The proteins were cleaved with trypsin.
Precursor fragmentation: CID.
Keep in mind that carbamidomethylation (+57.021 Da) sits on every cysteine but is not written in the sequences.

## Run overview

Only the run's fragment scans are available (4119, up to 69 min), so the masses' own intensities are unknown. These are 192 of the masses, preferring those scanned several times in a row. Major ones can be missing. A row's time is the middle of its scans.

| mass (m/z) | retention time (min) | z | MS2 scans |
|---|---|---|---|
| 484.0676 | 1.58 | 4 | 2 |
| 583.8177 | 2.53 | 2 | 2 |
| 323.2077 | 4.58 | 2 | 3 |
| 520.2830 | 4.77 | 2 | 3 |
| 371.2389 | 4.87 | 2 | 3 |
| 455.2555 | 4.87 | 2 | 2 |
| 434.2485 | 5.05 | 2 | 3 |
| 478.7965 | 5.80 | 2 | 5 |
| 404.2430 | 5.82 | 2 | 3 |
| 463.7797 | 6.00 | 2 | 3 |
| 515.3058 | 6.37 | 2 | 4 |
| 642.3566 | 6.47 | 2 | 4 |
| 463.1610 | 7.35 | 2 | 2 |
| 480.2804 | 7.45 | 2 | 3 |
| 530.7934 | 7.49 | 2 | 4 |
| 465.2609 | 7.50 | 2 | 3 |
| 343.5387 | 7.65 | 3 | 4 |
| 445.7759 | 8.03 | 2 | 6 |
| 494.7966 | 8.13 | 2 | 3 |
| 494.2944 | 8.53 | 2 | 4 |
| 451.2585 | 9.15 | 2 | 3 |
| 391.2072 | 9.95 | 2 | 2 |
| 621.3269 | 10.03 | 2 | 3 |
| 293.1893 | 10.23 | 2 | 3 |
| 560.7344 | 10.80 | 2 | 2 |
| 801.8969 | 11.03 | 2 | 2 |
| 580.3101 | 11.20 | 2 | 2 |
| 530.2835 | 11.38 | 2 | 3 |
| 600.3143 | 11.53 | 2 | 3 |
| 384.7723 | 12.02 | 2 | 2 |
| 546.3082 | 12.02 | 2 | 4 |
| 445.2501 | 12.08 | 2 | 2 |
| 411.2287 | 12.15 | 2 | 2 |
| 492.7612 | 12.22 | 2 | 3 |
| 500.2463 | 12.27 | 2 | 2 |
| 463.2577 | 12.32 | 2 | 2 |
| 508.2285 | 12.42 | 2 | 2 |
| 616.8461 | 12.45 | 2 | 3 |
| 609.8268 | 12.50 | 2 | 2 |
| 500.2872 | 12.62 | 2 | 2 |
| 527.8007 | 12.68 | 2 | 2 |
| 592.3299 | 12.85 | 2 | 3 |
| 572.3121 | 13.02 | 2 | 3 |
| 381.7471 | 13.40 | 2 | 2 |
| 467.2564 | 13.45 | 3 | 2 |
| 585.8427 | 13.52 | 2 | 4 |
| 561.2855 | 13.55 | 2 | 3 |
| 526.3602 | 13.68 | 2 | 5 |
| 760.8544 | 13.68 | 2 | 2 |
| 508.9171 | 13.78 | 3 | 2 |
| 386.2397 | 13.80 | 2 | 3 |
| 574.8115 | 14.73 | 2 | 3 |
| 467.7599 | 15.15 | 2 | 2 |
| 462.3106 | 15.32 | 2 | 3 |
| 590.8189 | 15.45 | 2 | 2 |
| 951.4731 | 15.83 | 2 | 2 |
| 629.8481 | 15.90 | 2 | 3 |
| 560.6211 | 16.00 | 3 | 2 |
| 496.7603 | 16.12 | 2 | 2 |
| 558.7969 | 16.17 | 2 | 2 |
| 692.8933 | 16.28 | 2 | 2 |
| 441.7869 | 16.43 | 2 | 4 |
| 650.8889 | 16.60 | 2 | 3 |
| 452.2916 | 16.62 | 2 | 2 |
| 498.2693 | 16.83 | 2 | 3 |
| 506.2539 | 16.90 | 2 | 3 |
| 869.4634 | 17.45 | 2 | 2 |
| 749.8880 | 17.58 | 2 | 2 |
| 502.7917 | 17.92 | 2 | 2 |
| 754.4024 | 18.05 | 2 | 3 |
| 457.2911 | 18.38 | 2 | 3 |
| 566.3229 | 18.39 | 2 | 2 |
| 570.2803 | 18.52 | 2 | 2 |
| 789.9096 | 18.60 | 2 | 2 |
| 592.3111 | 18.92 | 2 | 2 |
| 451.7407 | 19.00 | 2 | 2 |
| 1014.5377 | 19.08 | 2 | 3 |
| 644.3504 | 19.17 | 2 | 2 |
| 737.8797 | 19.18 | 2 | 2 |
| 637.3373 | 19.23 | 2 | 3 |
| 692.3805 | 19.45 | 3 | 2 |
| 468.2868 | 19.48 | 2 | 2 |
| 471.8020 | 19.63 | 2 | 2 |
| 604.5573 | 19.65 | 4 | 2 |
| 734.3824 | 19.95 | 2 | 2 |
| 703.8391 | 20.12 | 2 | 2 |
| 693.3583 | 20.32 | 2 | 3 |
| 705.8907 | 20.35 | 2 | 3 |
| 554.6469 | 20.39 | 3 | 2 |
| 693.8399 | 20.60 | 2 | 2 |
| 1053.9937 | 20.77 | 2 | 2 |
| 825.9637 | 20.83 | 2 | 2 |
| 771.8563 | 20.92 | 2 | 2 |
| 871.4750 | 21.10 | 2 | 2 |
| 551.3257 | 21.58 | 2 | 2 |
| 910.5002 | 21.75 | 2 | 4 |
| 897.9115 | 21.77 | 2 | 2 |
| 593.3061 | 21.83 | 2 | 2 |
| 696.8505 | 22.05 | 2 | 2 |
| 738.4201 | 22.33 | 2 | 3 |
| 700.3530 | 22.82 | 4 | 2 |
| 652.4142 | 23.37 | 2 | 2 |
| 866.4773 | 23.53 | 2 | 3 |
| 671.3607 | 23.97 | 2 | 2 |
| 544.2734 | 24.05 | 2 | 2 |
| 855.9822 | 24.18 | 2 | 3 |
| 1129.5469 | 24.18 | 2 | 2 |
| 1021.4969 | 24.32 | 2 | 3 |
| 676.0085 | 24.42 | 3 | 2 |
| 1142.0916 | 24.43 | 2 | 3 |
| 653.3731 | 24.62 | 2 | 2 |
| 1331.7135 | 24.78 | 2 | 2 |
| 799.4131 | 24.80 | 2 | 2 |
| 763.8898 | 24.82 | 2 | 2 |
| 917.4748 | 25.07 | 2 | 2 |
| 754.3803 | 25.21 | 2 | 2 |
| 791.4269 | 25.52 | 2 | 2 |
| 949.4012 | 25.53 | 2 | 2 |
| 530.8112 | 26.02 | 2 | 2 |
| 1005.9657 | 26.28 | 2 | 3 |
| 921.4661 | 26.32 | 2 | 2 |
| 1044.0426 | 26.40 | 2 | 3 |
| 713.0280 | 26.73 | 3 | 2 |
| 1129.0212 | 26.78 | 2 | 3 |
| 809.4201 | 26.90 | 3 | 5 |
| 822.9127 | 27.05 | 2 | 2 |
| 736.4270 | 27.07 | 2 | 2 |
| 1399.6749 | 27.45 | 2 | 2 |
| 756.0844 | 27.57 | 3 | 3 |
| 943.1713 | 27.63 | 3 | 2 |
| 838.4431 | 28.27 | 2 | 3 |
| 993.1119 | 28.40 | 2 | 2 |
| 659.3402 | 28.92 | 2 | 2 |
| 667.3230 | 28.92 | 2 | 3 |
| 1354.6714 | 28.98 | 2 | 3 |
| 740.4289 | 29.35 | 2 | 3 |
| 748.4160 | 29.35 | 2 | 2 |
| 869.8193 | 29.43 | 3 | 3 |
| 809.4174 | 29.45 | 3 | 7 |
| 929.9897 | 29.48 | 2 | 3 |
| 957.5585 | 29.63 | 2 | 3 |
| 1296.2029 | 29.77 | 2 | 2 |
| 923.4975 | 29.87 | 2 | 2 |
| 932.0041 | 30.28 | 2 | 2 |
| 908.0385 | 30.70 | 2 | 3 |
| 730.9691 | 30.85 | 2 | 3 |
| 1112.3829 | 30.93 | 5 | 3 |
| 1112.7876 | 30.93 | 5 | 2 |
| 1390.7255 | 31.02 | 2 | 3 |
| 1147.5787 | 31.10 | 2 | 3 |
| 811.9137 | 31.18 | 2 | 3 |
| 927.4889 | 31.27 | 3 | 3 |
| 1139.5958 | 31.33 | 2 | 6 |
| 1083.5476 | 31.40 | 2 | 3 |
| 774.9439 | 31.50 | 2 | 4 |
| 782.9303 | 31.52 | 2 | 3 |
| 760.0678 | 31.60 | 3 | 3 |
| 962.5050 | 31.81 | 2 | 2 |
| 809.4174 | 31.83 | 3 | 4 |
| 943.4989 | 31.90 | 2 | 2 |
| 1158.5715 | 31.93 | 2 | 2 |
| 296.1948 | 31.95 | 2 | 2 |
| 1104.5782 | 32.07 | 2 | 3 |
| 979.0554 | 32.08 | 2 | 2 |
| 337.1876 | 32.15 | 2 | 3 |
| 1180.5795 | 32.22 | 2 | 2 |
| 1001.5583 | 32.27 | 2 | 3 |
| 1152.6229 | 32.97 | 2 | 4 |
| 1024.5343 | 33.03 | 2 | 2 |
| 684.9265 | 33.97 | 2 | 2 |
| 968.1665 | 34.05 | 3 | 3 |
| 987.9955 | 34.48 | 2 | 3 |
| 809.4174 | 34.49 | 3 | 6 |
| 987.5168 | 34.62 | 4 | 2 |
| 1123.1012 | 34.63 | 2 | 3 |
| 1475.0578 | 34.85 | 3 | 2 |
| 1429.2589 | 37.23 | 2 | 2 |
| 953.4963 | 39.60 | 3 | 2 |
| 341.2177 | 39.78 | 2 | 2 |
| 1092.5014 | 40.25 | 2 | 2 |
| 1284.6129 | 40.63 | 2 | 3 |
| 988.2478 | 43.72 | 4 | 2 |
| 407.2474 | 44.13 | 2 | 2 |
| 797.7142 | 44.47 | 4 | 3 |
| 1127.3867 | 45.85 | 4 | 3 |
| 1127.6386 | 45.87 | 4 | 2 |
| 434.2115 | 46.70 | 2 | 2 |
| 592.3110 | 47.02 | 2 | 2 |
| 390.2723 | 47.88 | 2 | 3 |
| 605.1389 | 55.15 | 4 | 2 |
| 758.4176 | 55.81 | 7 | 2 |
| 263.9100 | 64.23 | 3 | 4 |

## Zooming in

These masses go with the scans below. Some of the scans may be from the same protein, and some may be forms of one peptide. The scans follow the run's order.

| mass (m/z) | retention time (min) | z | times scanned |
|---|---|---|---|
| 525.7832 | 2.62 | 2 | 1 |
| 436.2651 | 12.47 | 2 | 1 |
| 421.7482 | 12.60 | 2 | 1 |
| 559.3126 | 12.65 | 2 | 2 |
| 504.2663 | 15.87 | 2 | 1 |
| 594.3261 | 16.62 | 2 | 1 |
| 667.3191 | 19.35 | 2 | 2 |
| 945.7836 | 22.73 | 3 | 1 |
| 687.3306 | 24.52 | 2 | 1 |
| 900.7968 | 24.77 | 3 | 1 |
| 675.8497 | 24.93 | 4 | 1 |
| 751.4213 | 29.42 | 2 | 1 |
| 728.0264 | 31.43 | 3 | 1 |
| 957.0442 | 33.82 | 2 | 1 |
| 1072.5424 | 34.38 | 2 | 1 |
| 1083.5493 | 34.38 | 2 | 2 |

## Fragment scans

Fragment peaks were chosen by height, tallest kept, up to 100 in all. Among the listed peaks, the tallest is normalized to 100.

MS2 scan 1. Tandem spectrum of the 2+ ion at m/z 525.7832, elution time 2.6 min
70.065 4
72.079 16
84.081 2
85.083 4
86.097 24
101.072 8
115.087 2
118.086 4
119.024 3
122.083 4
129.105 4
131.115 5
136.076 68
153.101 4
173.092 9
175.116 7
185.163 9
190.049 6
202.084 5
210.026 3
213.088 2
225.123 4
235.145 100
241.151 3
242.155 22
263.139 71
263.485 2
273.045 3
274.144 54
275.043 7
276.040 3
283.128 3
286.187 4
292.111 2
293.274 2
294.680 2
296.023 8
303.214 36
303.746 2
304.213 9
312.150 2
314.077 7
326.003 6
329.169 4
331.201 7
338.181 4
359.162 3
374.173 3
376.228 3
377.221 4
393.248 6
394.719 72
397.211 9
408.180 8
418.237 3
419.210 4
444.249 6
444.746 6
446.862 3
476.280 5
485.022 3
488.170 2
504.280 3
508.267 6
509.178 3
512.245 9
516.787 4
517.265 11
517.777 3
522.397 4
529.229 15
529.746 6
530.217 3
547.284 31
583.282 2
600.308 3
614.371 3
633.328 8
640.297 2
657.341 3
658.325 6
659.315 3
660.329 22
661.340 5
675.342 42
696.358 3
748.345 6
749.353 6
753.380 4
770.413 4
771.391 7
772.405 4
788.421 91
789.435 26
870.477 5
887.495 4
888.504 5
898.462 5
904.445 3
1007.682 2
Assignments: 303.214 (y(2) +RK); 418.237 (y(3) +D); 547.284 (y(4) +E); 274.144 (y(4)^2); 675.342 (y(5) +Q); 338.181 (y(5)^2); 788.421 (y(6) +I); 394.719 (y(6)^2); 887.495 (y(7) +V); 444.249 (y(7)^2); 263.139 (b(2) +YV); 376.228 (b(3) +I); 504.280 (b(4) +Q); 633.328 (b(5) +E); 748.345 (b(6) +D); 904.445 (b(7) +R); 286.187 (y(2)-NH3); 657.341 (y(5)-H2O); 658.325 (y(5)-NH3); 329.169 (y(5)-H2O^2); 770.413 (y(6)-H2O); 771.391 (y(6)-NH3); 870.477 (y(7)-NH3); 235.145 (a(2)); 516.787 (parent-H2O^2); 517.265 (parent-NH3^2); 72.079 (immonium V); 84.081 (immonium K-NH3); 86.097 (immonium L/I); 101.072 (immonium Q); 136.076 (immonium Y)
Peptide call: YVIQEDRK (99%)

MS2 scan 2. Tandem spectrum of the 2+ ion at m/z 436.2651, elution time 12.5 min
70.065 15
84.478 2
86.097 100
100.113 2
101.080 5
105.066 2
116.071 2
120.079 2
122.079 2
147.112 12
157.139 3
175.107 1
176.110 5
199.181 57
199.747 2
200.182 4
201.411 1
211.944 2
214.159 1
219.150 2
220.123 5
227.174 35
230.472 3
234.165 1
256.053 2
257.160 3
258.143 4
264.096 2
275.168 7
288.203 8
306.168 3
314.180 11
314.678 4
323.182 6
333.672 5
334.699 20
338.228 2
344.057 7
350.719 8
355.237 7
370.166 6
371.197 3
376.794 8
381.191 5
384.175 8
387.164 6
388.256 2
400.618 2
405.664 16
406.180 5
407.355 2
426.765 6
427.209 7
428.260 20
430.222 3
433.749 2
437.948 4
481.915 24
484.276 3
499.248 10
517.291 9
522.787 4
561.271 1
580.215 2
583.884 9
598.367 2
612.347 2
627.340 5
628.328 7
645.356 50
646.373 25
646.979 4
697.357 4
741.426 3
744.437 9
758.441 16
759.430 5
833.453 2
Assignments: 147.112 (y(1) +K); 275.168 (y(2) +Q); 388.256 (y(3) +L); 517.291 (y(4) +E); 645.356 (y(5) +Q); 323.182 (y(5)^2); 758.441 (y(6) +L); 227.174 (b(2) +IL); 355.237 (b(3) +Q); 484.276 (b(4) +E); 257.160 (y(2)-H2O); 258.143 (y(2)-NH3); 627.340 (y(5)-H2O); 628.328 (y(5)-NH3); 314.180 (y(5)-H2O^2); 199.181 (a(2)); 499.248 (int. QELQ); 86.097 (immonium L/I); 200.182 (a(2) M+1)
Peptide call: ILQELQK (99%)

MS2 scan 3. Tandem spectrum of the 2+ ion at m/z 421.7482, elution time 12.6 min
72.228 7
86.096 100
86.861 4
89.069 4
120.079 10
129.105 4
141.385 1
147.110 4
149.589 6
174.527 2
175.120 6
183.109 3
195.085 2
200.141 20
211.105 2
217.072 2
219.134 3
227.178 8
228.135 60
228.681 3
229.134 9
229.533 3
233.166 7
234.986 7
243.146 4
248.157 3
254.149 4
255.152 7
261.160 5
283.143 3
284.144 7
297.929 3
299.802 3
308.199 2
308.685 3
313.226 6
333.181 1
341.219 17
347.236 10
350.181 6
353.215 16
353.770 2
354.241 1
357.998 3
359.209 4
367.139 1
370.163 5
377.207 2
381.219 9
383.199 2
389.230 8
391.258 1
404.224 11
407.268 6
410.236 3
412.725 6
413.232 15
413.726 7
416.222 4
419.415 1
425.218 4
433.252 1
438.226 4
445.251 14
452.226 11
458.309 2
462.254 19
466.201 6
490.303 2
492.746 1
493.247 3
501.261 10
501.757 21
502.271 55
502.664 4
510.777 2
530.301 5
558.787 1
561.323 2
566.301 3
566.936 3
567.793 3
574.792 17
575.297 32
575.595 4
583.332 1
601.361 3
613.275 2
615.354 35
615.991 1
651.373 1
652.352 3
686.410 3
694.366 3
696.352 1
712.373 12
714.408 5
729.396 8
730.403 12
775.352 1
Assignments: 175.120 (y(1) +R); 445.251 (y(4) +GNV); 502.271 (y(5) +G); 615.354 (y(6) +L); 729.396 (y(7) +N); 228.135 (b(2) +LN); 341.219 (b(3) +L); 712.373 (y(7)-NH3); 211.105 (b(2)-NH3); 381.219 (b(4)-NH3); 200.141 (a(2)); 313.226 (a(3)); 413.232 (parent-NH3^2); 86.096 (immonium L/I)
Peptide call: LNLGGNVR (90%)

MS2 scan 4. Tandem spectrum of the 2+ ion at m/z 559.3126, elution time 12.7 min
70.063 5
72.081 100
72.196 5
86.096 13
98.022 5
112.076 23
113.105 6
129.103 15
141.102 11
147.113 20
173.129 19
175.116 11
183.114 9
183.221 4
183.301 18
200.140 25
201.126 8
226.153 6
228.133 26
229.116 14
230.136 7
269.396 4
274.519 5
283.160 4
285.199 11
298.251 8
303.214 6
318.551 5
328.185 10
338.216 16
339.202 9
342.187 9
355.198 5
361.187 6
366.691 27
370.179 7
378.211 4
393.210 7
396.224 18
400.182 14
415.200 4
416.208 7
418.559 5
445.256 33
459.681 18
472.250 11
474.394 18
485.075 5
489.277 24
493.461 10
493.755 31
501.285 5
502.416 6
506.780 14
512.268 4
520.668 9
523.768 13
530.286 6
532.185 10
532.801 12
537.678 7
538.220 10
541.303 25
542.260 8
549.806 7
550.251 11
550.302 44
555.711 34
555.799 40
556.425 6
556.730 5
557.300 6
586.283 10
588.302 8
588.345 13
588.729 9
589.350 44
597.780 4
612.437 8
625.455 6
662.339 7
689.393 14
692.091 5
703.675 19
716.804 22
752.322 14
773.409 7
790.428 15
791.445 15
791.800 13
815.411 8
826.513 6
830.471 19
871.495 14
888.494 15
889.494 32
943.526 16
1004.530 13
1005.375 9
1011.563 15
Assignments: 147.113 (y(1) +K); 303.214 (y(2) +R); 489.277 (y(4) +AD); 588.345 (y(5) +V); 689.393 (y(6) +T); 790.428 (y(7) +T); 889.494 (y(8) +V); 445.256 (y(8)^2); 1004.530 (y(9) +D); 229.116 (b(2) +LD); 328.185 (b(3) +V); 530.286 (b(5) +TT); 815.411 (b(8) +VAD); 129.103 (y(1)-H2O); 285.199 (y(2)-H2O); 472.250 (y(4)-NH3); 773.409 (y(7)-NH3); 871.495 (y(8)-H2O); 512.268 (b(5)-H2O); 201.126 (a(2)); 550.302 (parent-H2O^2); 72.081 (immonium V); 86.096 (immonium L/I)
Peptide call: LDVTTVADRK (99%)

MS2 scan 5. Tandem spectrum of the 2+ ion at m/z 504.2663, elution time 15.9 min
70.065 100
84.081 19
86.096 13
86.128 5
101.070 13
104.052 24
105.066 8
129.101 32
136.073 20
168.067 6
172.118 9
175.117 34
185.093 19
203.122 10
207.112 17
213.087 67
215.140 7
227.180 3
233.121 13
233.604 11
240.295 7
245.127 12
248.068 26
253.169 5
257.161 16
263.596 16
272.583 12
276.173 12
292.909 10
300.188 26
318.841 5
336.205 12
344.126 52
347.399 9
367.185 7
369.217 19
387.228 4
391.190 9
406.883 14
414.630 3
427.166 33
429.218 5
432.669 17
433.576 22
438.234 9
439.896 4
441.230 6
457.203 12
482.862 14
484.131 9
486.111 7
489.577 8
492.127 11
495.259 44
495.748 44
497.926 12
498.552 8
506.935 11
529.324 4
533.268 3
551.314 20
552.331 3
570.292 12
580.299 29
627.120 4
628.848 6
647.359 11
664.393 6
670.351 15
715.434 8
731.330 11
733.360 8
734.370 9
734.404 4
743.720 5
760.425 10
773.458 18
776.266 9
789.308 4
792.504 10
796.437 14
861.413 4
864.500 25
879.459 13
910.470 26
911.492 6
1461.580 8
Assignments: 438.234 (y(3) +YQK); 551.314 (y(4) +L); 664.393 (y(5) +I); 910.470 (y(7) +DM); 213.087 (b(2) +PD); 344.126 (b(3) +M); 457.203 (b(4) +I); 570.292 (b(5) +L); 733.360 (b(6) +Y); 861.413 (b(7) +Q); 129.101 (y(1)-H2O); 257.161 (y(2)-H2O); 185.093 (a(2)); 429.218 (a(4)); 495.259 (parent-H2O^2); 495.748 (parent-NH3^2); 70.065 (immonium P); 84.081 (immonium K-NH3); 86.096 (immonium L/I); 101.070 (immonium Q); 104.052 (immonium M); 136.073 (immonium Y)
Peptide call: PDMILYQK (99%)

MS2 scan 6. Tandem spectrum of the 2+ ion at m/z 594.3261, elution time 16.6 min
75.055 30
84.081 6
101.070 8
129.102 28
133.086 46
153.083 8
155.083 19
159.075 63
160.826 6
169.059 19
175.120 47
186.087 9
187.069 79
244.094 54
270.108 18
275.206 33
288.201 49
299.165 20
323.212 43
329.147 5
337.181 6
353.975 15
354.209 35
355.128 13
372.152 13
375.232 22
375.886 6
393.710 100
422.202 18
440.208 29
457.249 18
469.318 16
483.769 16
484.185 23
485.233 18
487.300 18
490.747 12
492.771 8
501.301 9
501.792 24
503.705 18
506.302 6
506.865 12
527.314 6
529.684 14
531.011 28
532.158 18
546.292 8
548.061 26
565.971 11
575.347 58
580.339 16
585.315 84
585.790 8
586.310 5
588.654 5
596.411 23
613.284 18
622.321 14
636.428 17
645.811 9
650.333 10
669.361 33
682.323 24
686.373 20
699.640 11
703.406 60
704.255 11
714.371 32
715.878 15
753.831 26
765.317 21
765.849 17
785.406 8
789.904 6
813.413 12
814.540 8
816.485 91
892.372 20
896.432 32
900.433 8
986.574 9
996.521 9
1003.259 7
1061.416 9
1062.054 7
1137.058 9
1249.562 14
Assignments: 175.120 (y(1) +R); 288.201 (y(2) +L); 375.232 (y(3) +S); 575.347 (y(5) +SL); 703.406 (y(6) +Q); 816.485 (y(7) +I); 187.069 (b(2) +GE); 244.094 (b(3) +G); 372.152 (b(4) +Q); 485.233 (b(5) +I); 613.284 (b(6) +Q); 813.413 (b(8) +SL); 900.433 (b(9) +S); 686.373 (y(6)-NH3); 492.771 (y(9)-NH3^2); 169.059 (b(2)-H2O); 355.128 (b(4)-NH3); 682.323 (b(7)-H2O); 159.075 (a(2)); 785.406 (a(8)); 585.315 (parent-H2O^2); 101.070 (immonium Q)
Peptide call: GEGQIQSLSLR (90%)

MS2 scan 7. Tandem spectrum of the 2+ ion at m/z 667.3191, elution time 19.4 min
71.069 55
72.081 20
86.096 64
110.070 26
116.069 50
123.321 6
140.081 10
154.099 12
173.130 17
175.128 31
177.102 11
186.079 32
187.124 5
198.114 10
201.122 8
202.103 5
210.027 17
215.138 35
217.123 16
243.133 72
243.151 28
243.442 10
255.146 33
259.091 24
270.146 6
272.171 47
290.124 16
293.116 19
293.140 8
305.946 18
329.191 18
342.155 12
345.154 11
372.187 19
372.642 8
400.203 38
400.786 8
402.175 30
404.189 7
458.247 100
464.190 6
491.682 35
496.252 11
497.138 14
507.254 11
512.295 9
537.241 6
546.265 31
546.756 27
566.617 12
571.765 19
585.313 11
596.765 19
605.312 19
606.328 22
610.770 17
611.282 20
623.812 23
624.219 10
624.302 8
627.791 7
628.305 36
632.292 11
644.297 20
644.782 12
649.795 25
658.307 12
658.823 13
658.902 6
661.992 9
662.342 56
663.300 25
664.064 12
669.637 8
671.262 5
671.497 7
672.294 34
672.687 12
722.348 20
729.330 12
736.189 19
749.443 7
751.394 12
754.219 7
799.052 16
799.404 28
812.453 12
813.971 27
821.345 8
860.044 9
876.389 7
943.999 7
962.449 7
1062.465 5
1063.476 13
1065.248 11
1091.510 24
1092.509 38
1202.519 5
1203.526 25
Assignments: 272.171 (y(2) +PR); 458.247 (y(3) +W); 605.312 (y(4) +F); 662.342 (y(5) +G); 799.404 (y(6) +H); 400.203 (y(6)^2); 962.449 (y(7) +Y); 1091.510 (y(8) +E); 546.265 (y(8)^2); 610.770 (y(9)^2 +E); 243.133 (b(2) +LE); 672.294 (b(5) +EYH); 729.330 (b(6) +G); 876.389 (b(7) +F); 1062.465 (b(8) +W); 255.146 (y(2)-NH3); 537.241 (y(8)-H2O^2); 1202.519 (y(9)-H2O); 1203.526 (y(9)-NH3); 215.138 (a(2)); 658.307 (parent-H2O^2); 342.155 (int. HGF); 86.096 (immonium L/I); 110.070 (immonium H)
Peptide call: LEEYHGFWPR (99%)

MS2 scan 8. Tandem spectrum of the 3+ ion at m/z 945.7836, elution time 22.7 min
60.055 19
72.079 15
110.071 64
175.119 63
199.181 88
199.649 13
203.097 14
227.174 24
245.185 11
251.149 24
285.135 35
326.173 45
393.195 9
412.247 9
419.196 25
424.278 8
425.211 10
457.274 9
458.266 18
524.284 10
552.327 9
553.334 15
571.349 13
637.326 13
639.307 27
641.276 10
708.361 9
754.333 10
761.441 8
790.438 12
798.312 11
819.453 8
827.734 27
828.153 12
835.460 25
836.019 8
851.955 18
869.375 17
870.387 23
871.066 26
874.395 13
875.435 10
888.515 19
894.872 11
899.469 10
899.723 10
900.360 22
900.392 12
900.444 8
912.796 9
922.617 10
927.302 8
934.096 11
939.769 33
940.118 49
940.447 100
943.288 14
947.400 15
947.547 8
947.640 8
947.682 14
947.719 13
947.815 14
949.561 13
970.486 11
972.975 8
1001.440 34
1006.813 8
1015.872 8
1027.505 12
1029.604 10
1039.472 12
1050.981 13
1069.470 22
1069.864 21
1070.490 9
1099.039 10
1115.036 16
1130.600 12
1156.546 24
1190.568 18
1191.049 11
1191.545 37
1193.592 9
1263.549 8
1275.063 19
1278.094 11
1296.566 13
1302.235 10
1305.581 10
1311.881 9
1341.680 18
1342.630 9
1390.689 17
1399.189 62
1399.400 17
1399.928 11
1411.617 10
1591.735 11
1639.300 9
Assignments: 175.119 (y(1) +R); 425.211 (y(3) +SY); 524.284 (y(4) +V); 639.307 (y(5) +D); 754.333 (y(6) +D); 894.872 (y(14)^2); 1069.470 (y(17)^2 +HIV); 227.174 (b(2) +II); 457.274 (b(4) +ET); 835.460 (b(7) +LQH); 972.975 (b(16)^2); 1099.039 (b(18)^2 +HD); 1156.546 (b(19)^2 +D); 1296.566 (y(21)-NH3^2); 1029.604 (b(9)-H2O); 199.181 (a(2)); 939.769 (parent-H2O^3); 940.118 (parent-NH3^3); 72.079 (immonium V); 110.071 (immonium H); 940.447 (parent-NH3^3 M+1)
Peptide call: IIETLQHIVLNNQQDFHDDVSYR and a calcium ion in place of two protons (+37.947 Da), position not fixed by the fragments (90%)

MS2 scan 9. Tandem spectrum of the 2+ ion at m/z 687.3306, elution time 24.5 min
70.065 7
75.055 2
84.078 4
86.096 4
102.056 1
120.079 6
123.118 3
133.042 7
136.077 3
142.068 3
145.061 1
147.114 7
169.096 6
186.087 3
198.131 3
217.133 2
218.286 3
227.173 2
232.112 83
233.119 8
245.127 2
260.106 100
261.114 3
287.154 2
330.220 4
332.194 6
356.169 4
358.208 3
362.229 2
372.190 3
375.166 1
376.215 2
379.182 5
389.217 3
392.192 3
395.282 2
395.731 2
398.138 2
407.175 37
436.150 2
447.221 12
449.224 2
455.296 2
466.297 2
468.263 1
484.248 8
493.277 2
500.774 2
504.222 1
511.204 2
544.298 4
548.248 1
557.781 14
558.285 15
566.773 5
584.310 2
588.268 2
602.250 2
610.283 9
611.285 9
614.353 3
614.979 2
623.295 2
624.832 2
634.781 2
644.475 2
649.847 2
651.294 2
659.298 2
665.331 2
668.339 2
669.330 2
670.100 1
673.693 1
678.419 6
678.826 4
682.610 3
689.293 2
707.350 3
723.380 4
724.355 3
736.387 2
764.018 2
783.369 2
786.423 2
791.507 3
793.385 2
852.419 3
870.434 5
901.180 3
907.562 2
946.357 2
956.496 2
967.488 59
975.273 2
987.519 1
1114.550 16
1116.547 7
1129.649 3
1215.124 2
Assignments: 147.114 (y(1) +K); 332.194 (y(3) +GQ); 447.221 (y(4) +N(deam)); 610.283 (y(5) +Y); 870.434 (y(7) +FI); 967.488 (y(8) +P); 484.248 (y(8)^2); 1114.550 (y(9) +F); 557.781 (y(9)^2); 260.106 (b(2) +CV); 407.175 (b(3) +F); 504.222 (b(4) +P); 651.294 (b(5) +F); 133.042 (a(1)); 232.112 (a(2)); 379.182 (a(3)); 678.826 (parent-NH3^2); 186.087 (int. GQ); 217.133 (int. FP-CO); 245.127 (int. FP); 70.065 (immonium P); 86.096 (immonium L/I); 120.079 (immonium F); 136.077 (immonium Y); 558.285 (y(9)^2 M+1)
Peptide call: CVFPFIYN(deam)GQK (99%)
Source protein: Fibronectin type-II domain-containing protein (A0A3Q2I063)

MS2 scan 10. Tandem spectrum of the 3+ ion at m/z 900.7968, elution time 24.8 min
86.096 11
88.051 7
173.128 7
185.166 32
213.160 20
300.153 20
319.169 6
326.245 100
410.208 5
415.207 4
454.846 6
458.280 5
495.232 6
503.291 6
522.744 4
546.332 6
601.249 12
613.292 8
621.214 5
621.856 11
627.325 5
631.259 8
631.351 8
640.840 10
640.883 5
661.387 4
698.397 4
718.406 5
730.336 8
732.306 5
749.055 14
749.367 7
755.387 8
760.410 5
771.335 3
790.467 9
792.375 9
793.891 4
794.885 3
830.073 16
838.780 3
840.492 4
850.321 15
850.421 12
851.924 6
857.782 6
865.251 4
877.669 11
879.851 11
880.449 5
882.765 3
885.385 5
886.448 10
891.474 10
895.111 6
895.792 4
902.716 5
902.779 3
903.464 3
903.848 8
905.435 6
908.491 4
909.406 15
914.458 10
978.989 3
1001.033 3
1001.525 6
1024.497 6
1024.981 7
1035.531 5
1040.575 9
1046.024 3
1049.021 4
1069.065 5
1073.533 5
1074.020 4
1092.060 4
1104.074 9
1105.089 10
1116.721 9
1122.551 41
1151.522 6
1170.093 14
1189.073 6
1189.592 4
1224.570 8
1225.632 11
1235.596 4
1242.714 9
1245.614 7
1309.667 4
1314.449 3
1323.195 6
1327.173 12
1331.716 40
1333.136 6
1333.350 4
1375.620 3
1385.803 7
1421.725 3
Assignments: 319.169 (y(3) +GSR); 631.351 (y(6) +IQA); 760.410 (y(7) +E); 1001.525 (y(9) +QL); 1242.714 (y(11) +KI); 621.856 (y(11)^2); 905.435 (y(16)^2); 1024.497 (y(18)^2 +HT); 1074.020 (y(19)^2 +V); 1122.551 (y(20)^2 +P); 830.073 (y(22)^3 +LM); 213.160 (b(2) +IV); 326.245 (b(3) +L); 790.467 (b(7)); 522.744 (b(9)^2 +TD(k)); 793.891 (b(14)^2); 850.421 (b(15)^2 +I); 914.458 (b(16)^2 +Q); 1035.531 (b(18)^2 +LE); 1092.060 (b(19)^2 +I); 1235.596 (y(22)-H2O^2); 185.166 (a(2)); 895.111 (parent-NH3^3); 300.153 (int. ADI); 86.096 (immonium L/I)
Peptide call: IVLMPVHTDADIDKIQLEIQAGSR with a potassium ion in place of a proton (+37.956 Da); the site is not settled (90%)

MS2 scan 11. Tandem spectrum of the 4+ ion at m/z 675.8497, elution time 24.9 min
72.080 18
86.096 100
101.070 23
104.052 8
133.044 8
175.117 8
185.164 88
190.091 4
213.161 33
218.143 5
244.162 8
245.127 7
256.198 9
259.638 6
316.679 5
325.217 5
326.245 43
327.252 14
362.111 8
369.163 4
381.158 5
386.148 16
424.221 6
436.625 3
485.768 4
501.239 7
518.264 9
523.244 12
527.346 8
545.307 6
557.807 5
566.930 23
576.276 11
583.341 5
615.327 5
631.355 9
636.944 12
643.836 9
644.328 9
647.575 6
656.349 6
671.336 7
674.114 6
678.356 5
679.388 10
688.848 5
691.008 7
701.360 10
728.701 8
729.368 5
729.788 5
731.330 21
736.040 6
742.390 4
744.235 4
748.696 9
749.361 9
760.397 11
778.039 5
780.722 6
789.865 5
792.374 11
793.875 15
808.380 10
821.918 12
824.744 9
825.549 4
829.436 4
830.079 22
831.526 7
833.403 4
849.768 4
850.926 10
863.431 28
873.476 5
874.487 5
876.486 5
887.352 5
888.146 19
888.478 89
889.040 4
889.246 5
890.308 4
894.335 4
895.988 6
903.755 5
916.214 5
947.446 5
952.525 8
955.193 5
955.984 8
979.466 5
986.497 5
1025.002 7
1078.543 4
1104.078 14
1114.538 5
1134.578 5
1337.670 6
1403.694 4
Assignments: 175.117 (y(1) +R); 518.264 (y(5)); 259.638 (y(5)^2); 631.355 (y(6) +I); 760.397 (y(7) +E); 873.476 (y(8) +L); 557.807 (y(10)^2 +IQ); 679.388 (y(12)^2 +DK); 748.696 (y(20)^3); 792.374 (y(21)^3 +M); 830.079 (y(22)^3 +L); 647.575 (y(23)^4 +V); 213.161 (b(2) +IV); 326.245 (b(3) +L); 793.875 (b(14)^2); 245.127 (y(2)-NH3); 501.239 (y(5)-NH3); 742.390 (y(7)-H2O); 947.446 (y(17)-NH3^2); 185.164 (a(2)); 671.336 (parent-H2O^4); 72.080 (immonium V); 86.096 (immonium L/I); 101.070 (immonium Q); 104.052 (immonium M)
Peptide call: IVLMPVHTDADIDKIQLEIQAGSR with a potassium ion in place of a proton (+37.956 Da) (unlocalised) (40%) or none of these (60%)

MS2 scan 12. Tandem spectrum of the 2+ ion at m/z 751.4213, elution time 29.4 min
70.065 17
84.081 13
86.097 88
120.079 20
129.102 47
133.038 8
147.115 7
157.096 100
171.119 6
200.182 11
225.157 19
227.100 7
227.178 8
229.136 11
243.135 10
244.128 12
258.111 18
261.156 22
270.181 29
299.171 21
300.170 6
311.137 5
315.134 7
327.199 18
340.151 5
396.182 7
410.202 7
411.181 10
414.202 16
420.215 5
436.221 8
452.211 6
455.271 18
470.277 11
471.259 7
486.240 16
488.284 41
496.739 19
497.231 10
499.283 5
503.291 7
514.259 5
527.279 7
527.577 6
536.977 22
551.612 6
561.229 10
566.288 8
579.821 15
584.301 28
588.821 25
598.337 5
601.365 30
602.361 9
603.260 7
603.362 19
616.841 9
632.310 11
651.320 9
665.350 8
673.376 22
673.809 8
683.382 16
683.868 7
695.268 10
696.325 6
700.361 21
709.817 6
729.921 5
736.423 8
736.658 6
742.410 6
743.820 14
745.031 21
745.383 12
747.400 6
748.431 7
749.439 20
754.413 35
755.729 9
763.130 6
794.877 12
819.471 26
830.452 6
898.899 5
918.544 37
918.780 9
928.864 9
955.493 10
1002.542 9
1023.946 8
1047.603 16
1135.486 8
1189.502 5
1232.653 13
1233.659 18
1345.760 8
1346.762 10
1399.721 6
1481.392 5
Assignments: 147.115 (y(1) +K); 261.156 (y(2) +N); 488.284 (y(4) +NI); 601.365 (y(5) +I); 748.431 (y(6) +F); 819.471 (y(7) +A); 918.544 (y(8) +V); 1047.603 (y(9) +E); 1232.653 (y(11) +GQ); 616.841 (y(11)^2); 1345.760 (y(12) +L); 673.376 (y(12)^2); 157.096 (b(1) +(carb)-I); 270.181 (b(2) +L); 327.199 (b(3) +G); 584.301 (b(5) +QE); 683.382 (b(6) +V); 754.413 (b(7) +A); 244.128 (y(2)-NH3); 471.259 (y(4)-NH3); 579.821 (y(10)-NH3^2); 566.288 (b(5)-H2O); 665.350 (b(6)-H2O); 129.102 (a(1)); 742.410 (parent-H2O^2); 258.111 (int. QE); 299.171 (int. LGQ); 84.081 (immonium K-NH3); 86.097 (immonium L/I); 120.079 (immonium F); 1233.659 (y(11) M+1); 1346.762 (y(12) M+1)
Peptide call: (carb)-ILGQEVAFININK (85%) or none of these (15%)

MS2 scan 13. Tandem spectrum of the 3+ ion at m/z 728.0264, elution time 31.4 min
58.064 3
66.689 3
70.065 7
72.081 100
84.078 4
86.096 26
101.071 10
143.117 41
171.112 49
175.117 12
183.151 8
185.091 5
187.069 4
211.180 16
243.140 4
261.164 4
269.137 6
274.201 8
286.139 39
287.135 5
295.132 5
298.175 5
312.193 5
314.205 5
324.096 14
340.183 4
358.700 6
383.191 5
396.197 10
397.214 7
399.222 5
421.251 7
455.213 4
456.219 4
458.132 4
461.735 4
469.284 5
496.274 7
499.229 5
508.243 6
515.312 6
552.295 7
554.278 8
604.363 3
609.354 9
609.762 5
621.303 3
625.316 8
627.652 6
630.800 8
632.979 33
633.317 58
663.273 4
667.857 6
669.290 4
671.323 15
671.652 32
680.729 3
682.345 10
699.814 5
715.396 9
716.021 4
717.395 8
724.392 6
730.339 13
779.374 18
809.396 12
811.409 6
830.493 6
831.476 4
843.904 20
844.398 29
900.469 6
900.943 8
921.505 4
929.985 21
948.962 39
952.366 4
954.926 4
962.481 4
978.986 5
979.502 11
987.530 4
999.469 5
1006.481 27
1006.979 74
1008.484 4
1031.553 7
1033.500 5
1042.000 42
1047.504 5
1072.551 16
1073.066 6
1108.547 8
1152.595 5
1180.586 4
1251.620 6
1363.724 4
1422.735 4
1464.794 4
Assignments: nothing assigned
Peptide call: unidentified

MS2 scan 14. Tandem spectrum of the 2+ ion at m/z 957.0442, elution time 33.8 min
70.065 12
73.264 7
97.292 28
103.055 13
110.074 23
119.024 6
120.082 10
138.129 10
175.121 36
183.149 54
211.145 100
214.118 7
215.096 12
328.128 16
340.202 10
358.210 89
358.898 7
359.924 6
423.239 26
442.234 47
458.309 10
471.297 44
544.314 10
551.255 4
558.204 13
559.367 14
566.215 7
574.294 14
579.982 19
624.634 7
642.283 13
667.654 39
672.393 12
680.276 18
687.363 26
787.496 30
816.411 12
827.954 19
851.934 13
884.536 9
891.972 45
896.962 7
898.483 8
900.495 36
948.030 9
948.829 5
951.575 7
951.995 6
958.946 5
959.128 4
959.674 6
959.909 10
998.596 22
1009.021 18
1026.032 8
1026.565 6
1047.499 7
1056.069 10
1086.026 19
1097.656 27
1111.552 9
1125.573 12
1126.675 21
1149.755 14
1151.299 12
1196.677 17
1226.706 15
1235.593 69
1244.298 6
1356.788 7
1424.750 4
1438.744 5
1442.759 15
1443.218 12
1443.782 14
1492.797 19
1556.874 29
Assignments: 175.121 (y(1) +R); 458.309 (y(4) +LGL); 672.393 (y(6) +DV); 998.596 (y(9) +NVI); 1097.656 (y(10) +V); 1226.706 (y(11) +E); 1442.759 (y(13) +SE); 900.495 (y(16)^2 +PFL); 211.145 (b(2) +LP); 358.210 (b(3) +F); 471.297 (b(4) +L); 687.363 (b(6) +SE); 816.411 (b(7) +E); 1424.750 (y(13)-H2O); 891.972 (y(16)-NH3^2); 340.202 (b(3)-H2O); 1111.552 (b(10)-NH3); 1438.744 (b(13)-NH3); 183.149 (a(2)); 948.030 (parent-H2O^2); 214.118 (int. VN); 70.065 (immonium P); 120.082 (immonium F)
Peptide call: LPFLSEEVNVIDVLGLR (75%) or none of these (25%)

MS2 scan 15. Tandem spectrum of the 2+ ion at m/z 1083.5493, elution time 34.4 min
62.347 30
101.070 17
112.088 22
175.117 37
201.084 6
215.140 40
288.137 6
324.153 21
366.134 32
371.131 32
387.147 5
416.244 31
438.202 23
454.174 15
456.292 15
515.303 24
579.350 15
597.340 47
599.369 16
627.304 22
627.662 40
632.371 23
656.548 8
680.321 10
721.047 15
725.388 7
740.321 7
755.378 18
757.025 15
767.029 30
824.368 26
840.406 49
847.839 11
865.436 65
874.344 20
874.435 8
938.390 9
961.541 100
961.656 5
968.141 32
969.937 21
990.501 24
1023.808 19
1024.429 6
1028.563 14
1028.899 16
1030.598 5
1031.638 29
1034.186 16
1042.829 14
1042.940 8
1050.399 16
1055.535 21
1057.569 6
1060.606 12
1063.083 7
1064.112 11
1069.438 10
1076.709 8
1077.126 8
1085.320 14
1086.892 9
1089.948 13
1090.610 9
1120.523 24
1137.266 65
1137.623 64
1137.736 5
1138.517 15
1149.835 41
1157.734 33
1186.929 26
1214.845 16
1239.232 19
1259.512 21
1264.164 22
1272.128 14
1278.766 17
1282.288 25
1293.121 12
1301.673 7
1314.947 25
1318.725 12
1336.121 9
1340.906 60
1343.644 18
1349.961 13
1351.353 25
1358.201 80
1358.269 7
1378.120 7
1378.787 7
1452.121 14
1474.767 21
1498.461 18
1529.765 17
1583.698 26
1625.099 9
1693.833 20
Assignments: nothing assigned
Peptide call: no reliable match

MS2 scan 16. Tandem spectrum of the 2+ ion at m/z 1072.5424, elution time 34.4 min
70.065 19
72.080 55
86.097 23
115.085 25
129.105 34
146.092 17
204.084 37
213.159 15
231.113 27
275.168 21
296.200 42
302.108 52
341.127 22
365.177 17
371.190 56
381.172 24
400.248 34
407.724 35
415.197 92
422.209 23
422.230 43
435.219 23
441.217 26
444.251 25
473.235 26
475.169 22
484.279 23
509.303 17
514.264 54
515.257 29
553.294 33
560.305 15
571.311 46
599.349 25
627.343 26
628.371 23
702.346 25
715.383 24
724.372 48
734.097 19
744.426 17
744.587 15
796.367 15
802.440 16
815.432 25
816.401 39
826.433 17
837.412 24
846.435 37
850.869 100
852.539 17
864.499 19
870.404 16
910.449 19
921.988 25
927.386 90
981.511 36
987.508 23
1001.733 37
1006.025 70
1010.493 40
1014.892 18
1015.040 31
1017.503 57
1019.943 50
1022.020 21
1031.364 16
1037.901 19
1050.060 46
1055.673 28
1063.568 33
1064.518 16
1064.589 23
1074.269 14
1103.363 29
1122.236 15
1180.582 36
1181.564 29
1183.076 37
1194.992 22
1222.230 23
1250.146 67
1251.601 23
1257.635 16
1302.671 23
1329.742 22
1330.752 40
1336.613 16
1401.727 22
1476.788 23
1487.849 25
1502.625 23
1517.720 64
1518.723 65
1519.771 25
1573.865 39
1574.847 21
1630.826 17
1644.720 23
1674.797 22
Assignments: nothing assigned
Peptide call: not identified

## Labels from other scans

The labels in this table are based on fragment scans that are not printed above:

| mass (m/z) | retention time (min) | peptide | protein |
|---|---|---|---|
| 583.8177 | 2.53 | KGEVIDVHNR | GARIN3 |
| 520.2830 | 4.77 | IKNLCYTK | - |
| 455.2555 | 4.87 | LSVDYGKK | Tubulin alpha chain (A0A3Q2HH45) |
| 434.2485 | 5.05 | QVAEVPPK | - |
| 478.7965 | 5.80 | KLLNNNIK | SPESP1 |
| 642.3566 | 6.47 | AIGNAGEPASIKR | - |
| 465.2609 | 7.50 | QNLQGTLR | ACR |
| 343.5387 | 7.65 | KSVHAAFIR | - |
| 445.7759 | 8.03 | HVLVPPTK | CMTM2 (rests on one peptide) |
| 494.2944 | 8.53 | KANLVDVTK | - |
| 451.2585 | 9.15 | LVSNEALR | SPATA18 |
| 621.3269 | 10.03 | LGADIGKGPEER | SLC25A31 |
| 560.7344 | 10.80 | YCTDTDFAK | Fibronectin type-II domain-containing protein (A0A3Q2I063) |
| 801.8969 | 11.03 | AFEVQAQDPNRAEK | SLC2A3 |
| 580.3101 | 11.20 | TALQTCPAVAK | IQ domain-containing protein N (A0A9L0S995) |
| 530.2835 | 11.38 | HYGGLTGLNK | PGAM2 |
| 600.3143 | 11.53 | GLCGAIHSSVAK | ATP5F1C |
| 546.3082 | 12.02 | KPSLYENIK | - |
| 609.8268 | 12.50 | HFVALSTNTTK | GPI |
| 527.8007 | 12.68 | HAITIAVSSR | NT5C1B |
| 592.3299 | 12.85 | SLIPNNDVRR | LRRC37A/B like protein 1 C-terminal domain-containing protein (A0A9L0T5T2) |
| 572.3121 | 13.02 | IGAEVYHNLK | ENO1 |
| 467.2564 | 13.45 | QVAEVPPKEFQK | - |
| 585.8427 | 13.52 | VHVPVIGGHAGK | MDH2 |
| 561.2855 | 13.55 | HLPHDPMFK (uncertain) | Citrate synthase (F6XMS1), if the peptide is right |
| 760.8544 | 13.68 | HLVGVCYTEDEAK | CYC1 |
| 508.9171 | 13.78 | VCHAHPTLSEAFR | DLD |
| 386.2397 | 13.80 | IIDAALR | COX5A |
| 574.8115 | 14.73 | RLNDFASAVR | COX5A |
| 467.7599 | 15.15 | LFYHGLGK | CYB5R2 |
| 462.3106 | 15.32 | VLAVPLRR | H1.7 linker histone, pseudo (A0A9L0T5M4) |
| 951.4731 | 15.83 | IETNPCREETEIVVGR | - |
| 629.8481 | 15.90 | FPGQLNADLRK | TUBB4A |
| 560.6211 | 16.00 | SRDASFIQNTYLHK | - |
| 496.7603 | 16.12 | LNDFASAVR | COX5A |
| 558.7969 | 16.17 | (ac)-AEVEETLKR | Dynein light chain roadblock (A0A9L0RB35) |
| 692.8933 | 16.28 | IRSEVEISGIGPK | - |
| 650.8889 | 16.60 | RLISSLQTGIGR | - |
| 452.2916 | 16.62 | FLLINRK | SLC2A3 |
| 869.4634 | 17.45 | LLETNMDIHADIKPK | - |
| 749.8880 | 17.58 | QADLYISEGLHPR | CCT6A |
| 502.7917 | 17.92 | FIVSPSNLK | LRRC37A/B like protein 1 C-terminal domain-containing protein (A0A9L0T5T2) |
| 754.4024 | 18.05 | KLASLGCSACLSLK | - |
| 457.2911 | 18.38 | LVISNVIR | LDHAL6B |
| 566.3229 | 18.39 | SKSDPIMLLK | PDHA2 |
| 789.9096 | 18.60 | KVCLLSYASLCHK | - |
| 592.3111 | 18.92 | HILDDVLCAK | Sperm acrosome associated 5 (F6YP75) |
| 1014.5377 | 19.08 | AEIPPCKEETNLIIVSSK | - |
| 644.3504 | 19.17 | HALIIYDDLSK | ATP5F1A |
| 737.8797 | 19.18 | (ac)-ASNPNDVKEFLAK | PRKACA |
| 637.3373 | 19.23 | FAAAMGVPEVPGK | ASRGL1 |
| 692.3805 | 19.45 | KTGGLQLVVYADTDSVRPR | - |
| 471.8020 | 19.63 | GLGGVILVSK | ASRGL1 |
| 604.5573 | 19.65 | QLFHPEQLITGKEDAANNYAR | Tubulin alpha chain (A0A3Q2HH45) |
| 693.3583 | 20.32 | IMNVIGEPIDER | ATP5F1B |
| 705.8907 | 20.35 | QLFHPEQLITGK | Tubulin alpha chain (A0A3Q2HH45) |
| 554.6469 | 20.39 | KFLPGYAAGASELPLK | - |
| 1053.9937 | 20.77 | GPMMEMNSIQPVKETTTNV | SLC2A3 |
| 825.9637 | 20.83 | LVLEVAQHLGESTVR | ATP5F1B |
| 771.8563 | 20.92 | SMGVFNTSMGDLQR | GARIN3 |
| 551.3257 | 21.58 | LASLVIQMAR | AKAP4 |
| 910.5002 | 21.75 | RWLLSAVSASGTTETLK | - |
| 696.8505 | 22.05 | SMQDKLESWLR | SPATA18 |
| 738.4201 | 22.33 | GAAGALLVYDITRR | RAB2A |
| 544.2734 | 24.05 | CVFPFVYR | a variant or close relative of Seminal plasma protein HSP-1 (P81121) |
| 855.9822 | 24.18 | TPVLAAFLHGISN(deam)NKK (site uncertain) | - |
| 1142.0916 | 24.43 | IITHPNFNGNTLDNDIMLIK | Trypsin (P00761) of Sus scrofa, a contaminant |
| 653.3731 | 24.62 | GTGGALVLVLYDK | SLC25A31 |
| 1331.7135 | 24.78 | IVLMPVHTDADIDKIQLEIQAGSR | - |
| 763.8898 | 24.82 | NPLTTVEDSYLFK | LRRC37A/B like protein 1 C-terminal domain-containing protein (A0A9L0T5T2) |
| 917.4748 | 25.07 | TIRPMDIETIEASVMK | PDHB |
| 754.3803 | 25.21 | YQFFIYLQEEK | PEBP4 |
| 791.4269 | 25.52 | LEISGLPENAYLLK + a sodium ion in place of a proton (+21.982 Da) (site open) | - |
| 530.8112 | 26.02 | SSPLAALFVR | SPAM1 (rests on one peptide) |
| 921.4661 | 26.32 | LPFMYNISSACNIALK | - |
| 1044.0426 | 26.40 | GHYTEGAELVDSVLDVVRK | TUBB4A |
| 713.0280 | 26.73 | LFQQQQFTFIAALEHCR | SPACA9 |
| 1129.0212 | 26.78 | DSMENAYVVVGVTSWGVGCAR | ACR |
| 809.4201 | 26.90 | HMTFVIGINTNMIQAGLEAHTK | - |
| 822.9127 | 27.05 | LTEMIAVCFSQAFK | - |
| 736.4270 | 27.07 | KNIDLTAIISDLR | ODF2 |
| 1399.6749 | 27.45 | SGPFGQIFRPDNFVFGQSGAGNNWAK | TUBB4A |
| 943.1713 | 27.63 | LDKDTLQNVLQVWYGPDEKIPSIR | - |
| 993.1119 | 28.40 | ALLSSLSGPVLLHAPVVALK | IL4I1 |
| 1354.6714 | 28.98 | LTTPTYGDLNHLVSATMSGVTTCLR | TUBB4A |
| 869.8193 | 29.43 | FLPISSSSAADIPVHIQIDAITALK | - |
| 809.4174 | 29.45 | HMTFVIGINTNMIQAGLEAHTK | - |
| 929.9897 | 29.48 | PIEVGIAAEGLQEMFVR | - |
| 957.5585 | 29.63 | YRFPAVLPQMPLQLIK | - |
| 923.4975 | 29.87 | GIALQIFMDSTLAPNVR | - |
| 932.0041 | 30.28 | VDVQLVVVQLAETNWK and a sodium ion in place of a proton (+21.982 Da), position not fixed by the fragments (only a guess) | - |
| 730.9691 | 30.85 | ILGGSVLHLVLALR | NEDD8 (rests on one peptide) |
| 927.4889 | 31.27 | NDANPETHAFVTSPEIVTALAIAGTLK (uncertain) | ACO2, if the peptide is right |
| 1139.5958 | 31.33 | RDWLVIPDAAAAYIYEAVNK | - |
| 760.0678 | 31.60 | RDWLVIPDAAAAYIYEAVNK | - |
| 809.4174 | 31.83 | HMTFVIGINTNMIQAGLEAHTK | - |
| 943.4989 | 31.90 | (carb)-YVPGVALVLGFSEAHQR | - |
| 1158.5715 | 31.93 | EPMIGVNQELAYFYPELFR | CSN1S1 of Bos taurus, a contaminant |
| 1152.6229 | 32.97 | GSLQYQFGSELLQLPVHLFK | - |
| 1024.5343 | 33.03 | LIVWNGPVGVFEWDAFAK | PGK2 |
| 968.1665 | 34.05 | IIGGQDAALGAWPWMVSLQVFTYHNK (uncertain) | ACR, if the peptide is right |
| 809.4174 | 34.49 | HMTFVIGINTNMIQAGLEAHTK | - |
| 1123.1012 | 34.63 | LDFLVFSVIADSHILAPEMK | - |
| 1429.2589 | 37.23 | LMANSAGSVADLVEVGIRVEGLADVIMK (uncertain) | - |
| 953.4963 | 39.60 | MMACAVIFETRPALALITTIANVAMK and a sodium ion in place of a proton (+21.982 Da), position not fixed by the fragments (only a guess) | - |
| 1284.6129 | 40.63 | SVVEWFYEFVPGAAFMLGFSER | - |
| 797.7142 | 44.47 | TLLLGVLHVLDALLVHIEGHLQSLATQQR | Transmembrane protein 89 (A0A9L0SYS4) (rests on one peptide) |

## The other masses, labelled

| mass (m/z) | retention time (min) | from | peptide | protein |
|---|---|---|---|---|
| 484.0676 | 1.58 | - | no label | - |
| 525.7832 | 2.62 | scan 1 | YVIQEDRK | - |
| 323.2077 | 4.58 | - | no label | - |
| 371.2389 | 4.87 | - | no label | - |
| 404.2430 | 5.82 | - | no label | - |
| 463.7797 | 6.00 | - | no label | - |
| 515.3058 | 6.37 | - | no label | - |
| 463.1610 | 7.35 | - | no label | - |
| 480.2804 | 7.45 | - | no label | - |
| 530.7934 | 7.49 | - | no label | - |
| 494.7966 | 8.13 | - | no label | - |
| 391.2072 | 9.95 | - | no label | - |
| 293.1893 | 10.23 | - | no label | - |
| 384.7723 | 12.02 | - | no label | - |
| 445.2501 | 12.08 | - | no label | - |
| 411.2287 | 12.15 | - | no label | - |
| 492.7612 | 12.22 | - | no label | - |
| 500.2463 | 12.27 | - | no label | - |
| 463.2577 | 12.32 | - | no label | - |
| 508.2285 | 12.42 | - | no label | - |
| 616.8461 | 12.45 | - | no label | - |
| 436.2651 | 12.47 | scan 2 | ILQELQK | - |
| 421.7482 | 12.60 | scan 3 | LNLGGNVR | - |
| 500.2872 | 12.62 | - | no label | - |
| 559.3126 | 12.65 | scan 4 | LDVTTVADRK | - |
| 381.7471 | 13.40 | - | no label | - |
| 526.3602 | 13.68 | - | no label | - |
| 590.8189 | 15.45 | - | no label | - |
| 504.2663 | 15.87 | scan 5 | PDMILYQK | - |
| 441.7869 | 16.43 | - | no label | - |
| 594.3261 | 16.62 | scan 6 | GEGQIQSLSLR | - |
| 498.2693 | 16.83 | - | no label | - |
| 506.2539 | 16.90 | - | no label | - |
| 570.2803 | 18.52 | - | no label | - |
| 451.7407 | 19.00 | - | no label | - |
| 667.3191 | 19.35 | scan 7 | LEEYHGFWPR | - |
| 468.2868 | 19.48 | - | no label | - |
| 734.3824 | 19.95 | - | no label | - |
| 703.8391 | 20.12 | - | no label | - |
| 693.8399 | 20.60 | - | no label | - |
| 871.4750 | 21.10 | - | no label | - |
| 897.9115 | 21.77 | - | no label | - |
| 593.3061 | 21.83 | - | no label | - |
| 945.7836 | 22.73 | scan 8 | IIETLQHIVLNNQQDFHDDVSYR with a calcium ion in place of two protons (+37.947 Da) (unlocalised) | - |
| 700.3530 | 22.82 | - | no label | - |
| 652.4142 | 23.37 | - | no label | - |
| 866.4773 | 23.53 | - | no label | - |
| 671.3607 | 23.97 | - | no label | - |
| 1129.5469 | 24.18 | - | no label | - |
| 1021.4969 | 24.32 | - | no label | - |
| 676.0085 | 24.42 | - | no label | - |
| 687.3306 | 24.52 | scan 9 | CVFPFIYN(deam)GQK | Fibronectin type-II domain-containing protein (A0A3Q2I063) |
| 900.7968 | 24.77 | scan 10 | IVLMPVHTDADIDKIQLEIQAGSR with a potassium ion in place of a proton (+37.956 Da); the site is not settled | - |
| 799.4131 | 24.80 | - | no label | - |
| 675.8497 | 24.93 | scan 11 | IVLMPVHTDADIDKIQLEIQAGSR, carrying a potassium ion in place of a proton (+37.956 Da) at an undetermined site (only a guess) | - |
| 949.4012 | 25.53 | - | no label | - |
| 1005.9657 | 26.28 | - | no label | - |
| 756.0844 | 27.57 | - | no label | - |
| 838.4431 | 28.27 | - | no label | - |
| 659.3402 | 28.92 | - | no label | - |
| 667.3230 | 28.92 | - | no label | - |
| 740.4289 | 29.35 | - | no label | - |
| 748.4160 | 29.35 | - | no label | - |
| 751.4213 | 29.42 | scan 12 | (carb)-ILGQEVAFININK | - |
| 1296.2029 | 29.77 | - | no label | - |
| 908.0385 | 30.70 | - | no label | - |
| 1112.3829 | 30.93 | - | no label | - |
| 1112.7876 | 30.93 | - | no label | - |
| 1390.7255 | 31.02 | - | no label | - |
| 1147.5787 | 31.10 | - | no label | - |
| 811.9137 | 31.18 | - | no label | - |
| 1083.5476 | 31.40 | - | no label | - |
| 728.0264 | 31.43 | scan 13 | no label | - |
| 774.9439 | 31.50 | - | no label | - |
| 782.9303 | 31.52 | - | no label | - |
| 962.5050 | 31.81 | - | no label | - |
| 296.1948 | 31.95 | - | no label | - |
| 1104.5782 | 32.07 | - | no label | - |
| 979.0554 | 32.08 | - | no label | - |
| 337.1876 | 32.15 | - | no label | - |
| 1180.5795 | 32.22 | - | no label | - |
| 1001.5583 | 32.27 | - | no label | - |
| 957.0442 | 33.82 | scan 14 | LPFLSEEVNVIDVLGLR (uncertain) | - |
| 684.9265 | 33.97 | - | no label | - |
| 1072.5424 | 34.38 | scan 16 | no label | - |
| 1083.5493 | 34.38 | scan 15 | no label | - |
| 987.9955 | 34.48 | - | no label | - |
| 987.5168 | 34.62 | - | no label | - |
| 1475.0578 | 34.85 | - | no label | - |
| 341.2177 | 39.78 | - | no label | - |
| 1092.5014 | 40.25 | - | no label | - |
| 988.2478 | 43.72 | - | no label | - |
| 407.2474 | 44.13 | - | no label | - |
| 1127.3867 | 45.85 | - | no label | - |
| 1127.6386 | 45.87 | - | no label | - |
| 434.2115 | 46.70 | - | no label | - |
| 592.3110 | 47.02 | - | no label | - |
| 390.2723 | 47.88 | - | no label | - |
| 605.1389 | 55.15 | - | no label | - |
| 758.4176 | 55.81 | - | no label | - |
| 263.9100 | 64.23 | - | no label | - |